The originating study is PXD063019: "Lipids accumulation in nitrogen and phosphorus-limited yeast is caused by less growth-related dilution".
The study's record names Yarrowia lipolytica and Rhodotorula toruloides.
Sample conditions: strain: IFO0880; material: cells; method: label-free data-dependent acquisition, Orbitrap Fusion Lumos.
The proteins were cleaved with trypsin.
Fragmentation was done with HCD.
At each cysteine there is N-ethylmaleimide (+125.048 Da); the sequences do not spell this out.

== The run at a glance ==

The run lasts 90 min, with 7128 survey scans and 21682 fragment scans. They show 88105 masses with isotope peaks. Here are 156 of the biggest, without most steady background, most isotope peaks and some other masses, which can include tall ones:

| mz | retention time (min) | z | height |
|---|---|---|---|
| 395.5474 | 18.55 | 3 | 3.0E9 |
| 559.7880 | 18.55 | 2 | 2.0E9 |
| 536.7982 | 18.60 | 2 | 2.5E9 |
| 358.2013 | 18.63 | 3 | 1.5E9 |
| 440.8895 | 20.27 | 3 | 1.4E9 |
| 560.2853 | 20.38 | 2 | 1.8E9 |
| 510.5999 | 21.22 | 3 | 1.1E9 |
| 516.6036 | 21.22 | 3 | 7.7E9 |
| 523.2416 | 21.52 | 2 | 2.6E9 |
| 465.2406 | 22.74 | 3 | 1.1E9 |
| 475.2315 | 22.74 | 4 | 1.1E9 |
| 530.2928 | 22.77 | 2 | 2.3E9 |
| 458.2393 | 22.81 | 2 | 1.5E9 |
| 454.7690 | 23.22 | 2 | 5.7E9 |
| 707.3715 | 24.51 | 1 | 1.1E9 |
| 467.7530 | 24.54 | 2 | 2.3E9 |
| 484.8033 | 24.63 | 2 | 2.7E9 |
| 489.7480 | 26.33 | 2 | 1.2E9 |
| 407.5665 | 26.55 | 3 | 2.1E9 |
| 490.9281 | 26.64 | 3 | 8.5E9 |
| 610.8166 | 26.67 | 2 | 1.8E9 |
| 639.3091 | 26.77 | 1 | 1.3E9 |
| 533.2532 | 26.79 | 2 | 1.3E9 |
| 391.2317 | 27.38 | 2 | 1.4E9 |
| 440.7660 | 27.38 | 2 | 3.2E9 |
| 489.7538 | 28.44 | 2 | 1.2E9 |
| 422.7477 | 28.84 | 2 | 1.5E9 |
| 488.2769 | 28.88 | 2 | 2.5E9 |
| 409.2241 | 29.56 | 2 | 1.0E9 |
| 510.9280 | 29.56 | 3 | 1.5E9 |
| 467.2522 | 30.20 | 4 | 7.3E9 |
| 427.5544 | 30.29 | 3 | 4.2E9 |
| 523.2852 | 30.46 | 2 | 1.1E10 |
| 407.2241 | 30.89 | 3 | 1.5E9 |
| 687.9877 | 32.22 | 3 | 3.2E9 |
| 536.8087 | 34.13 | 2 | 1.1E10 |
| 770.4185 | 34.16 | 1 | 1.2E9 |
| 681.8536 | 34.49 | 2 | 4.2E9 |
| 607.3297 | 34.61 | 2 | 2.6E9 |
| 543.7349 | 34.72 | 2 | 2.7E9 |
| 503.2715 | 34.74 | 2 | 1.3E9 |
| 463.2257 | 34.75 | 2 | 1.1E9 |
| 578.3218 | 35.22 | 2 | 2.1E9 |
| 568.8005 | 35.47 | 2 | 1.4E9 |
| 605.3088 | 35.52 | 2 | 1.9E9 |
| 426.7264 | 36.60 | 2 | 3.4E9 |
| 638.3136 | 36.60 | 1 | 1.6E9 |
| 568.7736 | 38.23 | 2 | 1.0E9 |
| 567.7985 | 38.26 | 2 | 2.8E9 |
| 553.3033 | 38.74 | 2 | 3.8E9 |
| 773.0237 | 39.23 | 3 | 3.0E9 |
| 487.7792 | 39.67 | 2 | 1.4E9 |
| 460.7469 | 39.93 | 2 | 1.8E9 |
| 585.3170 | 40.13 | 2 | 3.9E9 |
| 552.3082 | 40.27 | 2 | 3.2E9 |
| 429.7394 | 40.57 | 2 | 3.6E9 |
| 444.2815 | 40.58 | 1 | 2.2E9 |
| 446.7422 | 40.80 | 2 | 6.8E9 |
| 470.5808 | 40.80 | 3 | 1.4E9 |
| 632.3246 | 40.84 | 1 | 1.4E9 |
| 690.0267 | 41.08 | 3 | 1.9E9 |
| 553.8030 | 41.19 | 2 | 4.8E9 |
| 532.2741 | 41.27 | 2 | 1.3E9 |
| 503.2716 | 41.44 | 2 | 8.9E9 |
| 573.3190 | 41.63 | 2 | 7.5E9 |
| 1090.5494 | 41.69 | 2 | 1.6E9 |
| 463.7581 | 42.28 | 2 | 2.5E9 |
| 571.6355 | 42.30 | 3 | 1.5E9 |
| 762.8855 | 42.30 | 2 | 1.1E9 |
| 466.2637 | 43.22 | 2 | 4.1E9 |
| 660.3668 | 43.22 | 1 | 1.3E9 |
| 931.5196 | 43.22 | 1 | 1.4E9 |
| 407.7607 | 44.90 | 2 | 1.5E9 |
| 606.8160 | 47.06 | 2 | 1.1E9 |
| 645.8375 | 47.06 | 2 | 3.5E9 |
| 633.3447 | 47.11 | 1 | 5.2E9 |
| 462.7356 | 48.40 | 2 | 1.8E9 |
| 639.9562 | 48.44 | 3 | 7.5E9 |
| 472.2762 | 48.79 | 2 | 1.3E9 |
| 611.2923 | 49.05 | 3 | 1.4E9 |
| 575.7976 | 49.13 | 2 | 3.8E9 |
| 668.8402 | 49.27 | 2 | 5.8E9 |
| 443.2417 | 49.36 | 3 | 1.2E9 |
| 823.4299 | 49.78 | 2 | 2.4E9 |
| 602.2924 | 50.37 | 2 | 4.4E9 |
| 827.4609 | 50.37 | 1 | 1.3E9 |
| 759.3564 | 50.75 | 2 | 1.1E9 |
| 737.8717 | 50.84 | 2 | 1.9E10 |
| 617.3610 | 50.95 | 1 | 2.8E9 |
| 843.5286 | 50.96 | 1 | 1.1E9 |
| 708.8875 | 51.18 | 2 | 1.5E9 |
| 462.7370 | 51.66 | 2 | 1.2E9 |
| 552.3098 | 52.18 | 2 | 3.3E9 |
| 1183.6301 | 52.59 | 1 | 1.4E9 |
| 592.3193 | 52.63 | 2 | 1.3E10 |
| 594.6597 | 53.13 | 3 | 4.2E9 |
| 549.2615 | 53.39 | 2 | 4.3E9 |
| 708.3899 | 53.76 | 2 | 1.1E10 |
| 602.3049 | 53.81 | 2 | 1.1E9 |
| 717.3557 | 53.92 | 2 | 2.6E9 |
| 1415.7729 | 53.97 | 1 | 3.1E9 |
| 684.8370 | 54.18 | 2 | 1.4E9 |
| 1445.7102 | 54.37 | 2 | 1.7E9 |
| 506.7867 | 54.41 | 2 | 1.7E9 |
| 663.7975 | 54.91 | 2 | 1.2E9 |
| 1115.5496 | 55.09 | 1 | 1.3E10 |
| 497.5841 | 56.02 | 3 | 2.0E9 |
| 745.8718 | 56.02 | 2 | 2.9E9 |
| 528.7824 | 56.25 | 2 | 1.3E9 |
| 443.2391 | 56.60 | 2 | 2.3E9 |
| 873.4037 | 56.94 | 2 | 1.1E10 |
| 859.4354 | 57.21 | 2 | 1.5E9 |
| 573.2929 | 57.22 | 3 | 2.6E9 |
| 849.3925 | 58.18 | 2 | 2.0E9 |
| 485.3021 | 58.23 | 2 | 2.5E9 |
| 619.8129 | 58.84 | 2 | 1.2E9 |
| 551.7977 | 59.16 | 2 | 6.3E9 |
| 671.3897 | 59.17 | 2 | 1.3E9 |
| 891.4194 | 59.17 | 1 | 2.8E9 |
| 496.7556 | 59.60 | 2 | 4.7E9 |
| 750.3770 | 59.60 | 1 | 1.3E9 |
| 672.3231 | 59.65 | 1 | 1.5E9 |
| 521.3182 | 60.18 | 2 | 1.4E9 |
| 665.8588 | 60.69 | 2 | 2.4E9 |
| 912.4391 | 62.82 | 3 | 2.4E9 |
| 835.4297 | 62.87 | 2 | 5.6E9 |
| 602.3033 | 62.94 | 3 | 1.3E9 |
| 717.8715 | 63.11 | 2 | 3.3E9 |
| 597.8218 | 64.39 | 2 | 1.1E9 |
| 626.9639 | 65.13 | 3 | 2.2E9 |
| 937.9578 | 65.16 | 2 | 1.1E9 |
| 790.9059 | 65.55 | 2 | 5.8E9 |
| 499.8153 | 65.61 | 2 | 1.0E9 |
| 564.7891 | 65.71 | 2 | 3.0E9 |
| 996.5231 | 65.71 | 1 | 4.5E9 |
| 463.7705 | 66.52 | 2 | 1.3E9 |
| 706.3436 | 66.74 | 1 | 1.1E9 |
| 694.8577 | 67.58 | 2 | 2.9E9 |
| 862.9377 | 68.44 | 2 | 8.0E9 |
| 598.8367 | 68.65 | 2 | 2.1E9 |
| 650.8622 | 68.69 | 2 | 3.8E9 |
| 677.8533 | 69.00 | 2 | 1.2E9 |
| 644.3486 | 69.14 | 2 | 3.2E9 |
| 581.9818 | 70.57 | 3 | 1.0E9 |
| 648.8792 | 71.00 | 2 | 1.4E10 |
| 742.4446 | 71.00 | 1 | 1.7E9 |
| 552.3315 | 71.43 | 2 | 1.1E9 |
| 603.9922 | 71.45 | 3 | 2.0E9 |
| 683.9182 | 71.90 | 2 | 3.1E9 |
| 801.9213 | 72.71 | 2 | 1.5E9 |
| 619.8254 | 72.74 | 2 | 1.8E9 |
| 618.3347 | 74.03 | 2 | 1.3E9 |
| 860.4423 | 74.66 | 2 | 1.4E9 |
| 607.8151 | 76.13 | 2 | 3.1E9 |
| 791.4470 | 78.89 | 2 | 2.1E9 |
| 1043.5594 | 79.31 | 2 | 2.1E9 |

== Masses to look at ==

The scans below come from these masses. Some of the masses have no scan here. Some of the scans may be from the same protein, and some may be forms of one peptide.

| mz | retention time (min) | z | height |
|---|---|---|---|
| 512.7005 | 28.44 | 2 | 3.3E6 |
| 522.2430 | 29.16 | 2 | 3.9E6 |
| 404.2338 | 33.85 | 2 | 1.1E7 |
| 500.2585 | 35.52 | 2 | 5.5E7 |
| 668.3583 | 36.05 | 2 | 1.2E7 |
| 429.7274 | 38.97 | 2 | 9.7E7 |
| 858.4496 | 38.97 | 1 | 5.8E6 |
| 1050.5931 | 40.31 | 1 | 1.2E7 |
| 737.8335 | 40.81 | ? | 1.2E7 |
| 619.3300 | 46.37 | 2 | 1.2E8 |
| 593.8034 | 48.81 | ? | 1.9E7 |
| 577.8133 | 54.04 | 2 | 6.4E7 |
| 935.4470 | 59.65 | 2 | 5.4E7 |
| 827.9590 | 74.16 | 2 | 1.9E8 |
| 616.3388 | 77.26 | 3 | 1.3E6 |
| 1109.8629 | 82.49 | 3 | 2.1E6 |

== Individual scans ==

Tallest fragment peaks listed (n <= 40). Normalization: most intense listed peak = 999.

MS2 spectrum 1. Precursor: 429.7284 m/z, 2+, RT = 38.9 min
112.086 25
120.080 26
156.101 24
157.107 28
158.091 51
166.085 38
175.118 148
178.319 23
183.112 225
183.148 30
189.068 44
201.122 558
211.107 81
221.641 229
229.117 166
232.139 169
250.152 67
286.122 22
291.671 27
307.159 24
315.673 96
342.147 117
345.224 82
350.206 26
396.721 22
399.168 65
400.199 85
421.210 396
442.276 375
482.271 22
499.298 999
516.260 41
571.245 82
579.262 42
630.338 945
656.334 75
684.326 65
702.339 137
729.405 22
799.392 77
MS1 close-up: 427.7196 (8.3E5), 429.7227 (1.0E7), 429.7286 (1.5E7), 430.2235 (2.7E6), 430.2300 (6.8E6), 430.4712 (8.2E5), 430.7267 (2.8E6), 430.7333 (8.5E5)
Assigned peaks:
| m/z | ion |
|---|---|
| 112.086 | Imm-R-NH3 |
| 157.107 | y1-H2O |
| 158.091 | y1-NH3 |
| 175.118 | y1 |
| 189.068 | internal MG |
| 201.122 | a2 |
| 211.107 | b2-H2O |
| 221.641 | y4^2+ |
| 229.117 | b2 |
| 232.139 | y2 |
| 250.152 | y5^2+ |
| 286.122 | internal MGP |
| 307.159 | y6-NH3^2+ |
| 315.673 | y6^2+ |
| 342.147 | b3-H2O |
| 345.224 | y3 |
| 399.168 | b4-H2O |
| 421.210 | precursor-NH3^2+ |
| 442.276 | y4 |
| 482.271 | y5-NH3 |
| 499.298 | y5 |
| 630.338 | y6 |
| 729.405 | y7 |
Sequence: EVMGPLGR
Est. probability: 0.99

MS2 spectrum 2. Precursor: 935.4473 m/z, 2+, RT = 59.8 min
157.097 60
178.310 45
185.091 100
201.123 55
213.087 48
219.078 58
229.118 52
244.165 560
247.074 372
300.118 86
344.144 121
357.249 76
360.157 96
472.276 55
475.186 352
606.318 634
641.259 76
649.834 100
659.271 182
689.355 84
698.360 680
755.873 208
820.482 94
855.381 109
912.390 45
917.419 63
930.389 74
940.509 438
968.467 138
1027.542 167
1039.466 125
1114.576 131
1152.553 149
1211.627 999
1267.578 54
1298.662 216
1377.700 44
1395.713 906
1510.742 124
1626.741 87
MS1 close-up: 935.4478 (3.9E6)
Assigned peaks:
| m/z | ion |
|---|---|
| 157.097 | internal PS-CO |
| 185.091 | internal PS |
| 201.123 | internal DI-CO |
| 213.087 | internal DP |
| 219.078 | a2 |
| 229.118 | internal DI |
| 244.165 | y2 |
| 247.074 | b2 |
| 300.118 | internal DPS |
| 344.144 | internal DID |
| 357.249 | y3 |
| 360.157 | b3 |
| 472.276 | y4 |
| 475.186 | b4 |
| 606.318 | y12^2+ |
| 641.259 | b6-H2O |
| 649.834 | y13^2+ |
| 659.271 | b6 |
| 689.355 | y14-H2O^2+ |
| 698.360 | y14^2+ |
| 755.873 | y15^2+ |
| 930.389 | b9 |
| 940.509 | y9 |
| 1027.542 | y10 |
| 1114.576 | y11 |
| 1211.627 | y12 |
| 1298.662 | y13 |
| 1377.700 | y14-H2O |
| 1395.713 | y14 |
| 1510.742 | y15 |
| 1626.741 | b16 |
Sequence: MDIDPSPSSPNSGIDIPK
Est. probability: 0.99

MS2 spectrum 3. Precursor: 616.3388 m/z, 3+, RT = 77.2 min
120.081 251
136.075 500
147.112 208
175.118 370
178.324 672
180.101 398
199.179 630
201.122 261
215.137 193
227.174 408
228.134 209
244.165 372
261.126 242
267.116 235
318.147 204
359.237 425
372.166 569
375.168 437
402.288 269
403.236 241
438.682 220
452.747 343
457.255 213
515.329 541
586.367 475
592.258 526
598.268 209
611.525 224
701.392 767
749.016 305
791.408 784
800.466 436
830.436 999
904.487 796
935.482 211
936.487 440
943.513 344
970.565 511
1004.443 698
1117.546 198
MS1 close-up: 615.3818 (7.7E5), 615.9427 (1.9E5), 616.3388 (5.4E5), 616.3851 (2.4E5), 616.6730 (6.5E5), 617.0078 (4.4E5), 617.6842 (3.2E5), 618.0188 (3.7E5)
Assigned peaks:
| m/z | ion |
|---|---|
| 136.075 | Imm-Y |
| 175.118 | y1 |
| 199.179 | internal LL-CO |
| 201.122 | b2 |
| 227.174 | internal LL |
| 228.134 | internal AGV |
| 359.237 | y3 |
| 452.747 | b8^2+ |
| 515.329 | y5 |
| 586.367 | y6 |
| 701.392 | y7 |
| 791.408 | b7 |
| 830.436 | y8 |
| 904.487 | b8 |
| 943.513 | y9 |
Sequence: ISRDYGVLLEDAGVALR
Est. probability: 0.99

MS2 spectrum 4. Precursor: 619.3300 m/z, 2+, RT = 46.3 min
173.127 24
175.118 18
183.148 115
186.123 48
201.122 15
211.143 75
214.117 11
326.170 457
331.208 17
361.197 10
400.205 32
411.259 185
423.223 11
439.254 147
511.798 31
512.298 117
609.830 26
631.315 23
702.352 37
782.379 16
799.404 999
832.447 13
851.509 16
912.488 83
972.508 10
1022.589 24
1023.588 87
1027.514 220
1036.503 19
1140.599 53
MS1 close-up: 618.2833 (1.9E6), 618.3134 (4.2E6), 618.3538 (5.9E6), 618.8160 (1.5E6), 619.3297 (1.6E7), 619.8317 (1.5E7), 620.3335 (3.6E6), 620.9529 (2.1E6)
Assigned peaks:
| m/z | ion |
|---|---|
| 175.118 | y1 |
| 183.148 | a2 |
| 211.143 | b2 |
| 326.170 | b3 |
| 331.208 | y3 |
| 400.205 | y8^2+ |
| 411.259 | a4 |
| 439.254 | b4 |
| 631.315 | y6 |
| 702.352 | y7 |
| 782.379 | y8-NH3 |
| 799.404 | y8 |
| 912.488 | y9 |
| 1027.514 | y10 |
| 1140.599 | y11 |
Sequence: PLDIPAGNEGVR
Est. probability: 0.90

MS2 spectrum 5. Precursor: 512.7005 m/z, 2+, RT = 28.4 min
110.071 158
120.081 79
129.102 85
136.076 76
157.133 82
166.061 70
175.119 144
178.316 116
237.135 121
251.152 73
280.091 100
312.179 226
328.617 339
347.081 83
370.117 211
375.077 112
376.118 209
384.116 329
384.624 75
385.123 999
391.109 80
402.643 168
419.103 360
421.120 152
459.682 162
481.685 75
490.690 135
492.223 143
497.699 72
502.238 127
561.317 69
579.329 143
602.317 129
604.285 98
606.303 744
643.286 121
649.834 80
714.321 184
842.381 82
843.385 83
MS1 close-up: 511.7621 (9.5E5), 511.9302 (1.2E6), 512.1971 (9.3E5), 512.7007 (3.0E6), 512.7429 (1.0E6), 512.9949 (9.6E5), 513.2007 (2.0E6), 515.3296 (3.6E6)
Assigned peaks: no ion series assigned
Sequence: unknown

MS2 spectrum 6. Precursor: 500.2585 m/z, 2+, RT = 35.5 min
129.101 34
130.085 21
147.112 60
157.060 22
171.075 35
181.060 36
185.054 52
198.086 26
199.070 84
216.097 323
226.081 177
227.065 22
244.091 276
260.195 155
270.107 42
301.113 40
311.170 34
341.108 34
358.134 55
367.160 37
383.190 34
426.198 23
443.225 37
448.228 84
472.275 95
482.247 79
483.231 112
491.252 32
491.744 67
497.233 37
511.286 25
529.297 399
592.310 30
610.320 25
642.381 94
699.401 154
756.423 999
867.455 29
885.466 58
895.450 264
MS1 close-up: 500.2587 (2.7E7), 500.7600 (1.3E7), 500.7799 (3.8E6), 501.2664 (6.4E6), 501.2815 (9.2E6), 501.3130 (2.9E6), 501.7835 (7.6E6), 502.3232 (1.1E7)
Assigned peaks:
| m/z | ion |
|---|---|
| 129.101 | y1-H2O |
| 130.085 | y1-NH3 |
| 147.112 | y1 |
| 216.097 | a2 |
| 226.081 | b2-H2O |
| 227.065 | b2-NH3 |
| 244.091 | b2 |
| 260.195 | y2 |
| 270.107 | internal GPD |
| 301.113 | b3 |
| 341.108 | b4-NH3 |
| 358.134 | b4 |
| 383.190 | internal LGPD |
| 472.275 | y4 |
| 491.252 | precursor-H2O^2+ |
| 491.744 | precursor-NH3^2+ |
| 511.286 | y5-H2O |
| 529.297 | y5 |
| 642.381 | y6 |
| 699.401 | y7 |
| 756.423 | y8 |
| 867.455 | y9-H2O |
| 885.466 | y9 |
Sequence: NEGGLGPDLK
Est. probability: 0.99

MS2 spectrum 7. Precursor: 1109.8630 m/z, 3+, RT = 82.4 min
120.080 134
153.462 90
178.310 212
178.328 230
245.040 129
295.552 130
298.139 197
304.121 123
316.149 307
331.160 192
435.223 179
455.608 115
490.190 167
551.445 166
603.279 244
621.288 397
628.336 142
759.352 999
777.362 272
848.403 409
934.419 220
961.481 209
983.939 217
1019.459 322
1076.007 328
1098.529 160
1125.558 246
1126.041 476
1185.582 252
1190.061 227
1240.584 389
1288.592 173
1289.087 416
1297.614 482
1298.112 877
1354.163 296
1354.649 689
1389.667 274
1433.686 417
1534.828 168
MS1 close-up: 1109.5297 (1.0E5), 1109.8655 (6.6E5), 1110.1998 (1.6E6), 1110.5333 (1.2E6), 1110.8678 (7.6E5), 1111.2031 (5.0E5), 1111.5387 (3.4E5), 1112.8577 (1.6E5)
Assigned peaks:
| m/z | ion |
|---|---|
| 120.080 | Imm-F |
| 298.139 | b3-H2O |
| 316.149 | b3 |
| 603.279 | b6-H2O |
| 621.288 | b6 |
| 759.352 | y6-H2O |
| 777.362 | y6 |
| 848.403 | b8 |
| 934.419 | y16^2+ |
| 961.481 | y8 |
| 983.939 | y17^2+ |
| 1019.459 | y18^2+ |
| 1076.007 | y19^2+ |
| 1098.529 | y9 |
| 1125.558 | y20^2+ |
| 1185.582 | y10 |
| 1190.061 | y21^2+ |
| 1240.584 | b23^2+ |
| 1288.592 | y23-H2O^2+ |
| 1289.087 | y23-NH3^2+ |
| 1297.614 | y23^2+ |
| 1298.112 | y23^2+ 13C |
| 1354.163 | y24^2+ |
| 1389.667 | y25^2+ |
Sequence: LSDFSALNTEVLAVSTDSEYSHLAW[Oxidation]ANTNR
Est. probability: 0.70

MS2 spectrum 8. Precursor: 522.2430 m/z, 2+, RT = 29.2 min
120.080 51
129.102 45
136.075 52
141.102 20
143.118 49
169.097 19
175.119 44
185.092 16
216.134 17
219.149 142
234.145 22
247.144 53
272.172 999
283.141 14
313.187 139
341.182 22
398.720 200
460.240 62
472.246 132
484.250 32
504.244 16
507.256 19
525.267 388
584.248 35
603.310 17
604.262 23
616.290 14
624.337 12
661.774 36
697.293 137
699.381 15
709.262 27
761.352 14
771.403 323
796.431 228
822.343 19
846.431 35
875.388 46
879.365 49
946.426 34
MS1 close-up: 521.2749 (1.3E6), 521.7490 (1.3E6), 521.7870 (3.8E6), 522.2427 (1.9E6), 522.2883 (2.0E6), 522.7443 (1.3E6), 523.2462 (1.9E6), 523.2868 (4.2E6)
Assigned peaks:
| m/z | ion |
|---|---|
| 129.102 | y1-H2O |
| 141.102 | a2 |
| 169.097 | b2 |
| 216.134 | y2-H2O |
| 234.145 | y2 |
| 283.141 | b3 |
| 460.240 | y4 |
| 584.248 | b5 |
| 761.352 | y6 |
| 875.388 | y7 |
| 879.365 | b8-H2O |
| 946.426 | y8 |
Sequence: PANWDPESK
Est. probability: 0.85

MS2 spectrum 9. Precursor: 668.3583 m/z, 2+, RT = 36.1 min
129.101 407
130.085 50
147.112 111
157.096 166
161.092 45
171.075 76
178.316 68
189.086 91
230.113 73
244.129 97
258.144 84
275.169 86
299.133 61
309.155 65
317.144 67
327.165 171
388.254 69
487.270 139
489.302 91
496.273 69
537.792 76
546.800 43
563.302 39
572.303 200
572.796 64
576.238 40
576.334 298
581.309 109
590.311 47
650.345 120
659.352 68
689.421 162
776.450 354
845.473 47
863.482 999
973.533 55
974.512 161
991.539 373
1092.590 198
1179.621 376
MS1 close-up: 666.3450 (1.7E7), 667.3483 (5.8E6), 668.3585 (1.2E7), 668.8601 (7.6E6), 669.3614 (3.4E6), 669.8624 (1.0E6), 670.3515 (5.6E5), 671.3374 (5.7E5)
Assigned peaks:
| m/z | ion |
|---|---|
| 129.101 | a2 |
| 130.085 | y1-NH3 |
| 147.112 | y1 |
| 157.096 | b2 |
| 161.092 | internal ST-CO |
| 171.075 | internal ST-H2O |
| 189.086 | internal ST |
| 230.113 | internal TQ |
| 244.129 | b3 |
| 258.144 | y2-NH3 |
| 275.169 | y2 |
| 299.133 | internal STQ-H2O |
| 317.144 | internal STQ |
| 327.165 | b4-H2O |
| 388.254 | y3 |
| 487.270 | y9-H2O^2+ |
| 489.302 | y4 |
| 496.273 | y9^2+ |
| 537.792 | y10-H2O^2+ |
| 546.800 | y10^2+ |
| 576.334 | y5 |
| 581.309 | y11-H2O^2+ |
| 590.311 | y11^2+ |
| 659.352 | precursor-H2O^2+ |
| 689.421 | y6 |
| 776.450 | y7 |
| 845.473 | y8-H2O |
| 863.482 | y8 |
| 973.533 | y9-H2O |
| 974.512 | y9-NH3 |
| 991.539 | y9 |
| 1092.590 | y10 |
| 1179.621 | y11 |
Sequence: GVSTQSSLSTLQK
Est. probability: 0.99

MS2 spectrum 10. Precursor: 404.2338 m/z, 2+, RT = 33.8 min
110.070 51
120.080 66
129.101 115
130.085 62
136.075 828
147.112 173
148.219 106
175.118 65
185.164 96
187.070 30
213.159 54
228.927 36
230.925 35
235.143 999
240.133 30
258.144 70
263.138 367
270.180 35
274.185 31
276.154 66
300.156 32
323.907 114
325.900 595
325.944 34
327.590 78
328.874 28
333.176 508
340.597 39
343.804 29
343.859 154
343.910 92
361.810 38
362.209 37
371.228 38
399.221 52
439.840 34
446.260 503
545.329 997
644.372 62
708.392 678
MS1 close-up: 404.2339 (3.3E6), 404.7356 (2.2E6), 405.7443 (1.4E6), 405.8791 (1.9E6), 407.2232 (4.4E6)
Assigned peaks:
| m/z | ion |
|---|---|
| 129.101 | y1-H2O |
| 130.085 | y1-NH3 |
| 136.075 | Imm-Y |
| 147.112 | y1 |
| 185.164 | internal VI-CO |
| 187.070 | internal GE |
| 213.159 | internal VI |
| 235.143 | a2 |
| 258.144 | y2-H2O |
| 263.138 | b2 |
| 270.180 | internal VIG |
| 276.154 | y2 |
| 300.156 | internal IGE |
| 333.176 | y3 |
| 362.209 | b3 |
| 399.221 | internal VIGE |
| 446.260 | y4 |
| 545.329 | y5 |
| 708.392 | y6 |
Sequence: VYVIGEK
Est. probability: 0.99

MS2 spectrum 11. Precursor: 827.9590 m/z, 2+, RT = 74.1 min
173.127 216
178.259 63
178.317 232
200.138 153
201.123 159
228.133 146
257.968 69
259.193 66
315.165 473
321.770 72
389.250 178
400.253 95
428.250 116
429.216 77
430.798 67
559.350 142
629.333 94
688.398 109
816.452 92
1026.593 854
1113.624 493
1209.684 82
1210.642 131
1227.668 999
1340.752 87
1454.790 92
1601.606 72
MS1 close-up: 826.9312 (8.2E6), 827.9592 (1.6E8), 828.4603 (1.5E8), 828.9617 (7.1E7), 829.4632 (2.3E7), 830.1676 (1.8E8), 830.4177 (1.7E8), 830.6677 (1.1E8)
Assigned peaks:
| m/z | ion |
|---|---|
| 173.127 | a2 |
| 200.138 | internal IN-CO |
| 201.123 | b2 |
| 228.133 | internal IN |
| 315.165 | b3 |
| 389.250 | y3 |
| 400.253 | a4 |
| 428.250 | b4 |
| 559.350 | y5 |
| 688.398 | y6 |
| 816.452 | y7 |
| 1026.593 | y9 |
| 1113.624 | y10 |
| 1210.642 | y11-NH3 |
| 1227.668 | y11 |
| 1340.752 | y12 |
| 1454.790 | y13 |
Sequence: SININSPLQEAVTLR
Est. probability: 0.99

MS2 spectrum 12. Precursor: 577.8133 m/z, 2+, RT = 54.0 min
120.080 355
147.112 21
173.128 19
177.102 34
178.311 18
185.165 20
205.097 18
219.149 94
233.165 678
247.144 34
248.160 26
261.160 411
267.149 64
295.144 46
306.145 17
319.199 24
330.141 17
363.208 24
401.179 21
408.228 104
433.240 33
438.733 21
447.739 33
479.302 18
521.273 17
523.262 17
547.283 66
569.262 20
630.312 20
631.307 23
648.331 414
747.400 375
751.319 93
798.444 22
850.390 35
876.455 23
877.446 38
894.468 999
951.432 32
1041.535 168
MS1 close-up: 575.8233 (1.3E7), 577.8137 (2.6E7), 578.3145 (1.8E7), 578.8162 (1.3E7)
Assigned peaks:
| m/z | ion |
|---|---|
| 120.080 | Imm-F |
| 147.112 | y1 |
| 219.149 | internal FV-CO |
| 233.165 | a2 |
| 247.144 | internal FV |
| 248.160 | y2 |
| 261.160 | b2 |
| 267.149 | internal FF-CO |
| 295.144 | internal FF |
| 319.199 | y3 |
| 330.141 | internal TNN |
| 401.179 | internal TNNA |
| 408.228 | b3 |
| 433.240 | y4 |
| 438.733 | y8-H2O^2+ |
| 447.739 | y8^2+ |
| 521.273 | y9^2+ |
| 547.283 | y5 |
| 631.307 | y6-NH3 |
| 648.331 | y6 |
| 747.400 | y7 |
| 876.455 | y8-H2O |
| 877.446 | y8-NH3 |
| 894.468 | y8 |
| 1041.535 | y9 |
Sequence: IFFVTNNATK
Est. probability: 0.99
Apparently also in the isolation window: GFTVCAYNR/2 at m/z 578.27, with b2 205.097, b3 306.145, y4 523.262, y5 751.319, y6 850.390, y7 951.432

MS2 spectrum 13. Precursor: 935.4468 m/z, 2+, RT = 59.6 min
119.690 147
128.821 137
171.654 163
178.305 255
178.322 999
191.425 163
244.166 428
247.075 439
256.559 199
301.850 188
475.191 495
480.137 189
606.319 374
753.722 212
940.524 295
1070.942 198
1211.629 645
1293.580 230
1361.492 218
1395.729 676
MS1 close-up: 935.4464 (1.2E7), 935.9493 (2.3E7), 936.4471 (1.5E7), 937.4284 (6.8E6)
The same precursor as scan 2 and at about the same time. Shared peaks include scan 2's b2, b4, y2, y9, y12, y12^2+ and y14.
Assigned peaks:
| m/z | ion |
|---|---|
| 244.166 | y2 |
| 247.075 | b2 |
| 475.191 | b4 |
| 606.319 | y12^2+ |
| 940.524 | y9 |
| 1211.629 | y12 |
| 1395.729 | y14 |
Sequence: MDIDPSPSSPNSGIDIPK
Est. probability: 0.90

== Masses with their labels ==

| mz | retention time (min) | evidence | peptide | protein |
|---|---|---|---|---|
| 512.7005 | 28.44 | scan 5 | unknown | - |
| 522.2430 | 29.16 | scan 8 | PANWDPESK | thioredoxin-dependent peroxiredoxin (A0A0K3CAW1) |
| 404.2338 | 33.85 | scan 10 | VYVIGEK | 4-nitrophenylphosphatase (A0A0K3CBM4) |
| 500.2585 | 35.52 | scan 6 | NEGGLGPDLK | thioredoxin-dependent peroxiredoxin (A0A0K3CAW1) |
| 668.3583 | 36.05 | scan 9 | GVSTQSSLSTLQK | BY PROTMAP: gi|472585148|gb|EMS22714.1| cell cycle inhibitor, Nif1 [Rhodosporidium toruloides NP11] gi|647400087|emb|CDR45192.1| RHTO0S10e06524g1_1 [Rhodosporidium toruloides] (A0A0K3CJL3) |
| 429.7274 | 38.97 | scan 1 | EVMGPLGR | BY PROTMAP: gi|472587165|gb|EMS24664.1| zinc metalloprotease [Rhodosporidium toruloides NP11] gi|647394648|emb|CDR35881.1| RHTO0S01e09296g1_1 [Rhodosporidium toruloides] (A0A0K3CA83) |
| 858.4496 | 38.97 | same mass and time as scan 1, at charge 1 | EVMGPLGR | BY PROTMAP: gi|472587165|gb|EMS24664.1| zinc metalloprotease [Rhodosporidium toruloides NP11] gi|647394648|emb|CDR35881.1| RHTO0S01e09296g1_1 [Rhodosporidium toruloides] (A0A0K3CA83) |
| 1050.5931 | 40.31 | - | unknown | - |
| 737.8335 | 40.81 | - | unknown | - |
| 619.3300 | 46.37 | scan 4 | PLDIPAGNEGVR | - |
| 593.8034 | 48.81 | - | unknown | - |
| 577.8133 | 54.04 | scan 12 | IFFVTNNATK | 4-nitrophenylphosphatase (A0A0K3CBM4) |
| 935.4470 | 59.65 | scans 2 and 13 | MDIDPSPSSPNSGIDIPK | BY PROTMAP: gi|472587165|gb|EMS24664.1| zinc metalloprotease [Rhodosporidium toruloides NP11] gi|647394648|emb|CDR35881.1| RHTO0S01e09296g1_1 [Rhodosporidium toruloides] (A0A0K3CA83) |
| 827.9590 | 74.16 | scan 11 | SININSPLQEAVTLR | BY PROTMAP: gi|472587165|gb|EMS24664.1| zinc metalloprotease [Rhodosporidium toruloides NP11] gi|647394648|emb|CDR35881.1| RHTO0S01e09296g1_1 [Rhodosporidium toruloides] (A0A0K3CA83) |
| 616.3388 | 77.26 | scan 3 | ISRDYGVLLEDAGVALR | thioredoxin-dependent peroxiredoxin (A0A0K3CAW1) |
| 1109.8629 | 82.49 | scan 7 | LSDFSALNTEVLAVSTDSEYSHLAW[Oxidation]ANTNR (uncertain) | thioredoxin-dependent peroxiredoxin (A0A0K3CAW1), if the peptide is right |

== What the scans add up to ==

- Scans 1, 2, 11 and 13: 3 peptides of BY PROTMAP: gi|472587165|gb|EMS24664.1| zinc metalloprotease [Rhodosporidium toruloides NP11] gi|647394648|emb|CDR35881.1| RHTO0S01e09296g1_1 [Rhodosporidium toruloides] (FGENESH: predicted gene_2.470, A0A0K3CA83). These scans cover residues 4-21, 658-672 and 822-829 of its 1066 residues.
- Scans 3, 6 and 8: 3 peptides of thioredoxin-dependent peroxiredoxin (FGENESH: predicted gene_2.715, A0A0K3CAW1). These scans cover residues 89-98, 109-125 and 171-179 of its 225 residues. Scan 7 may belong here too.
- Scans 10 and 12: 2 peptides of 4-nitrophenylphosphatase (FGENESH: predicted gene_3.257, A0A0K3CBM4). These scans cover residues 53-62 and 106-112 of its 299 residues.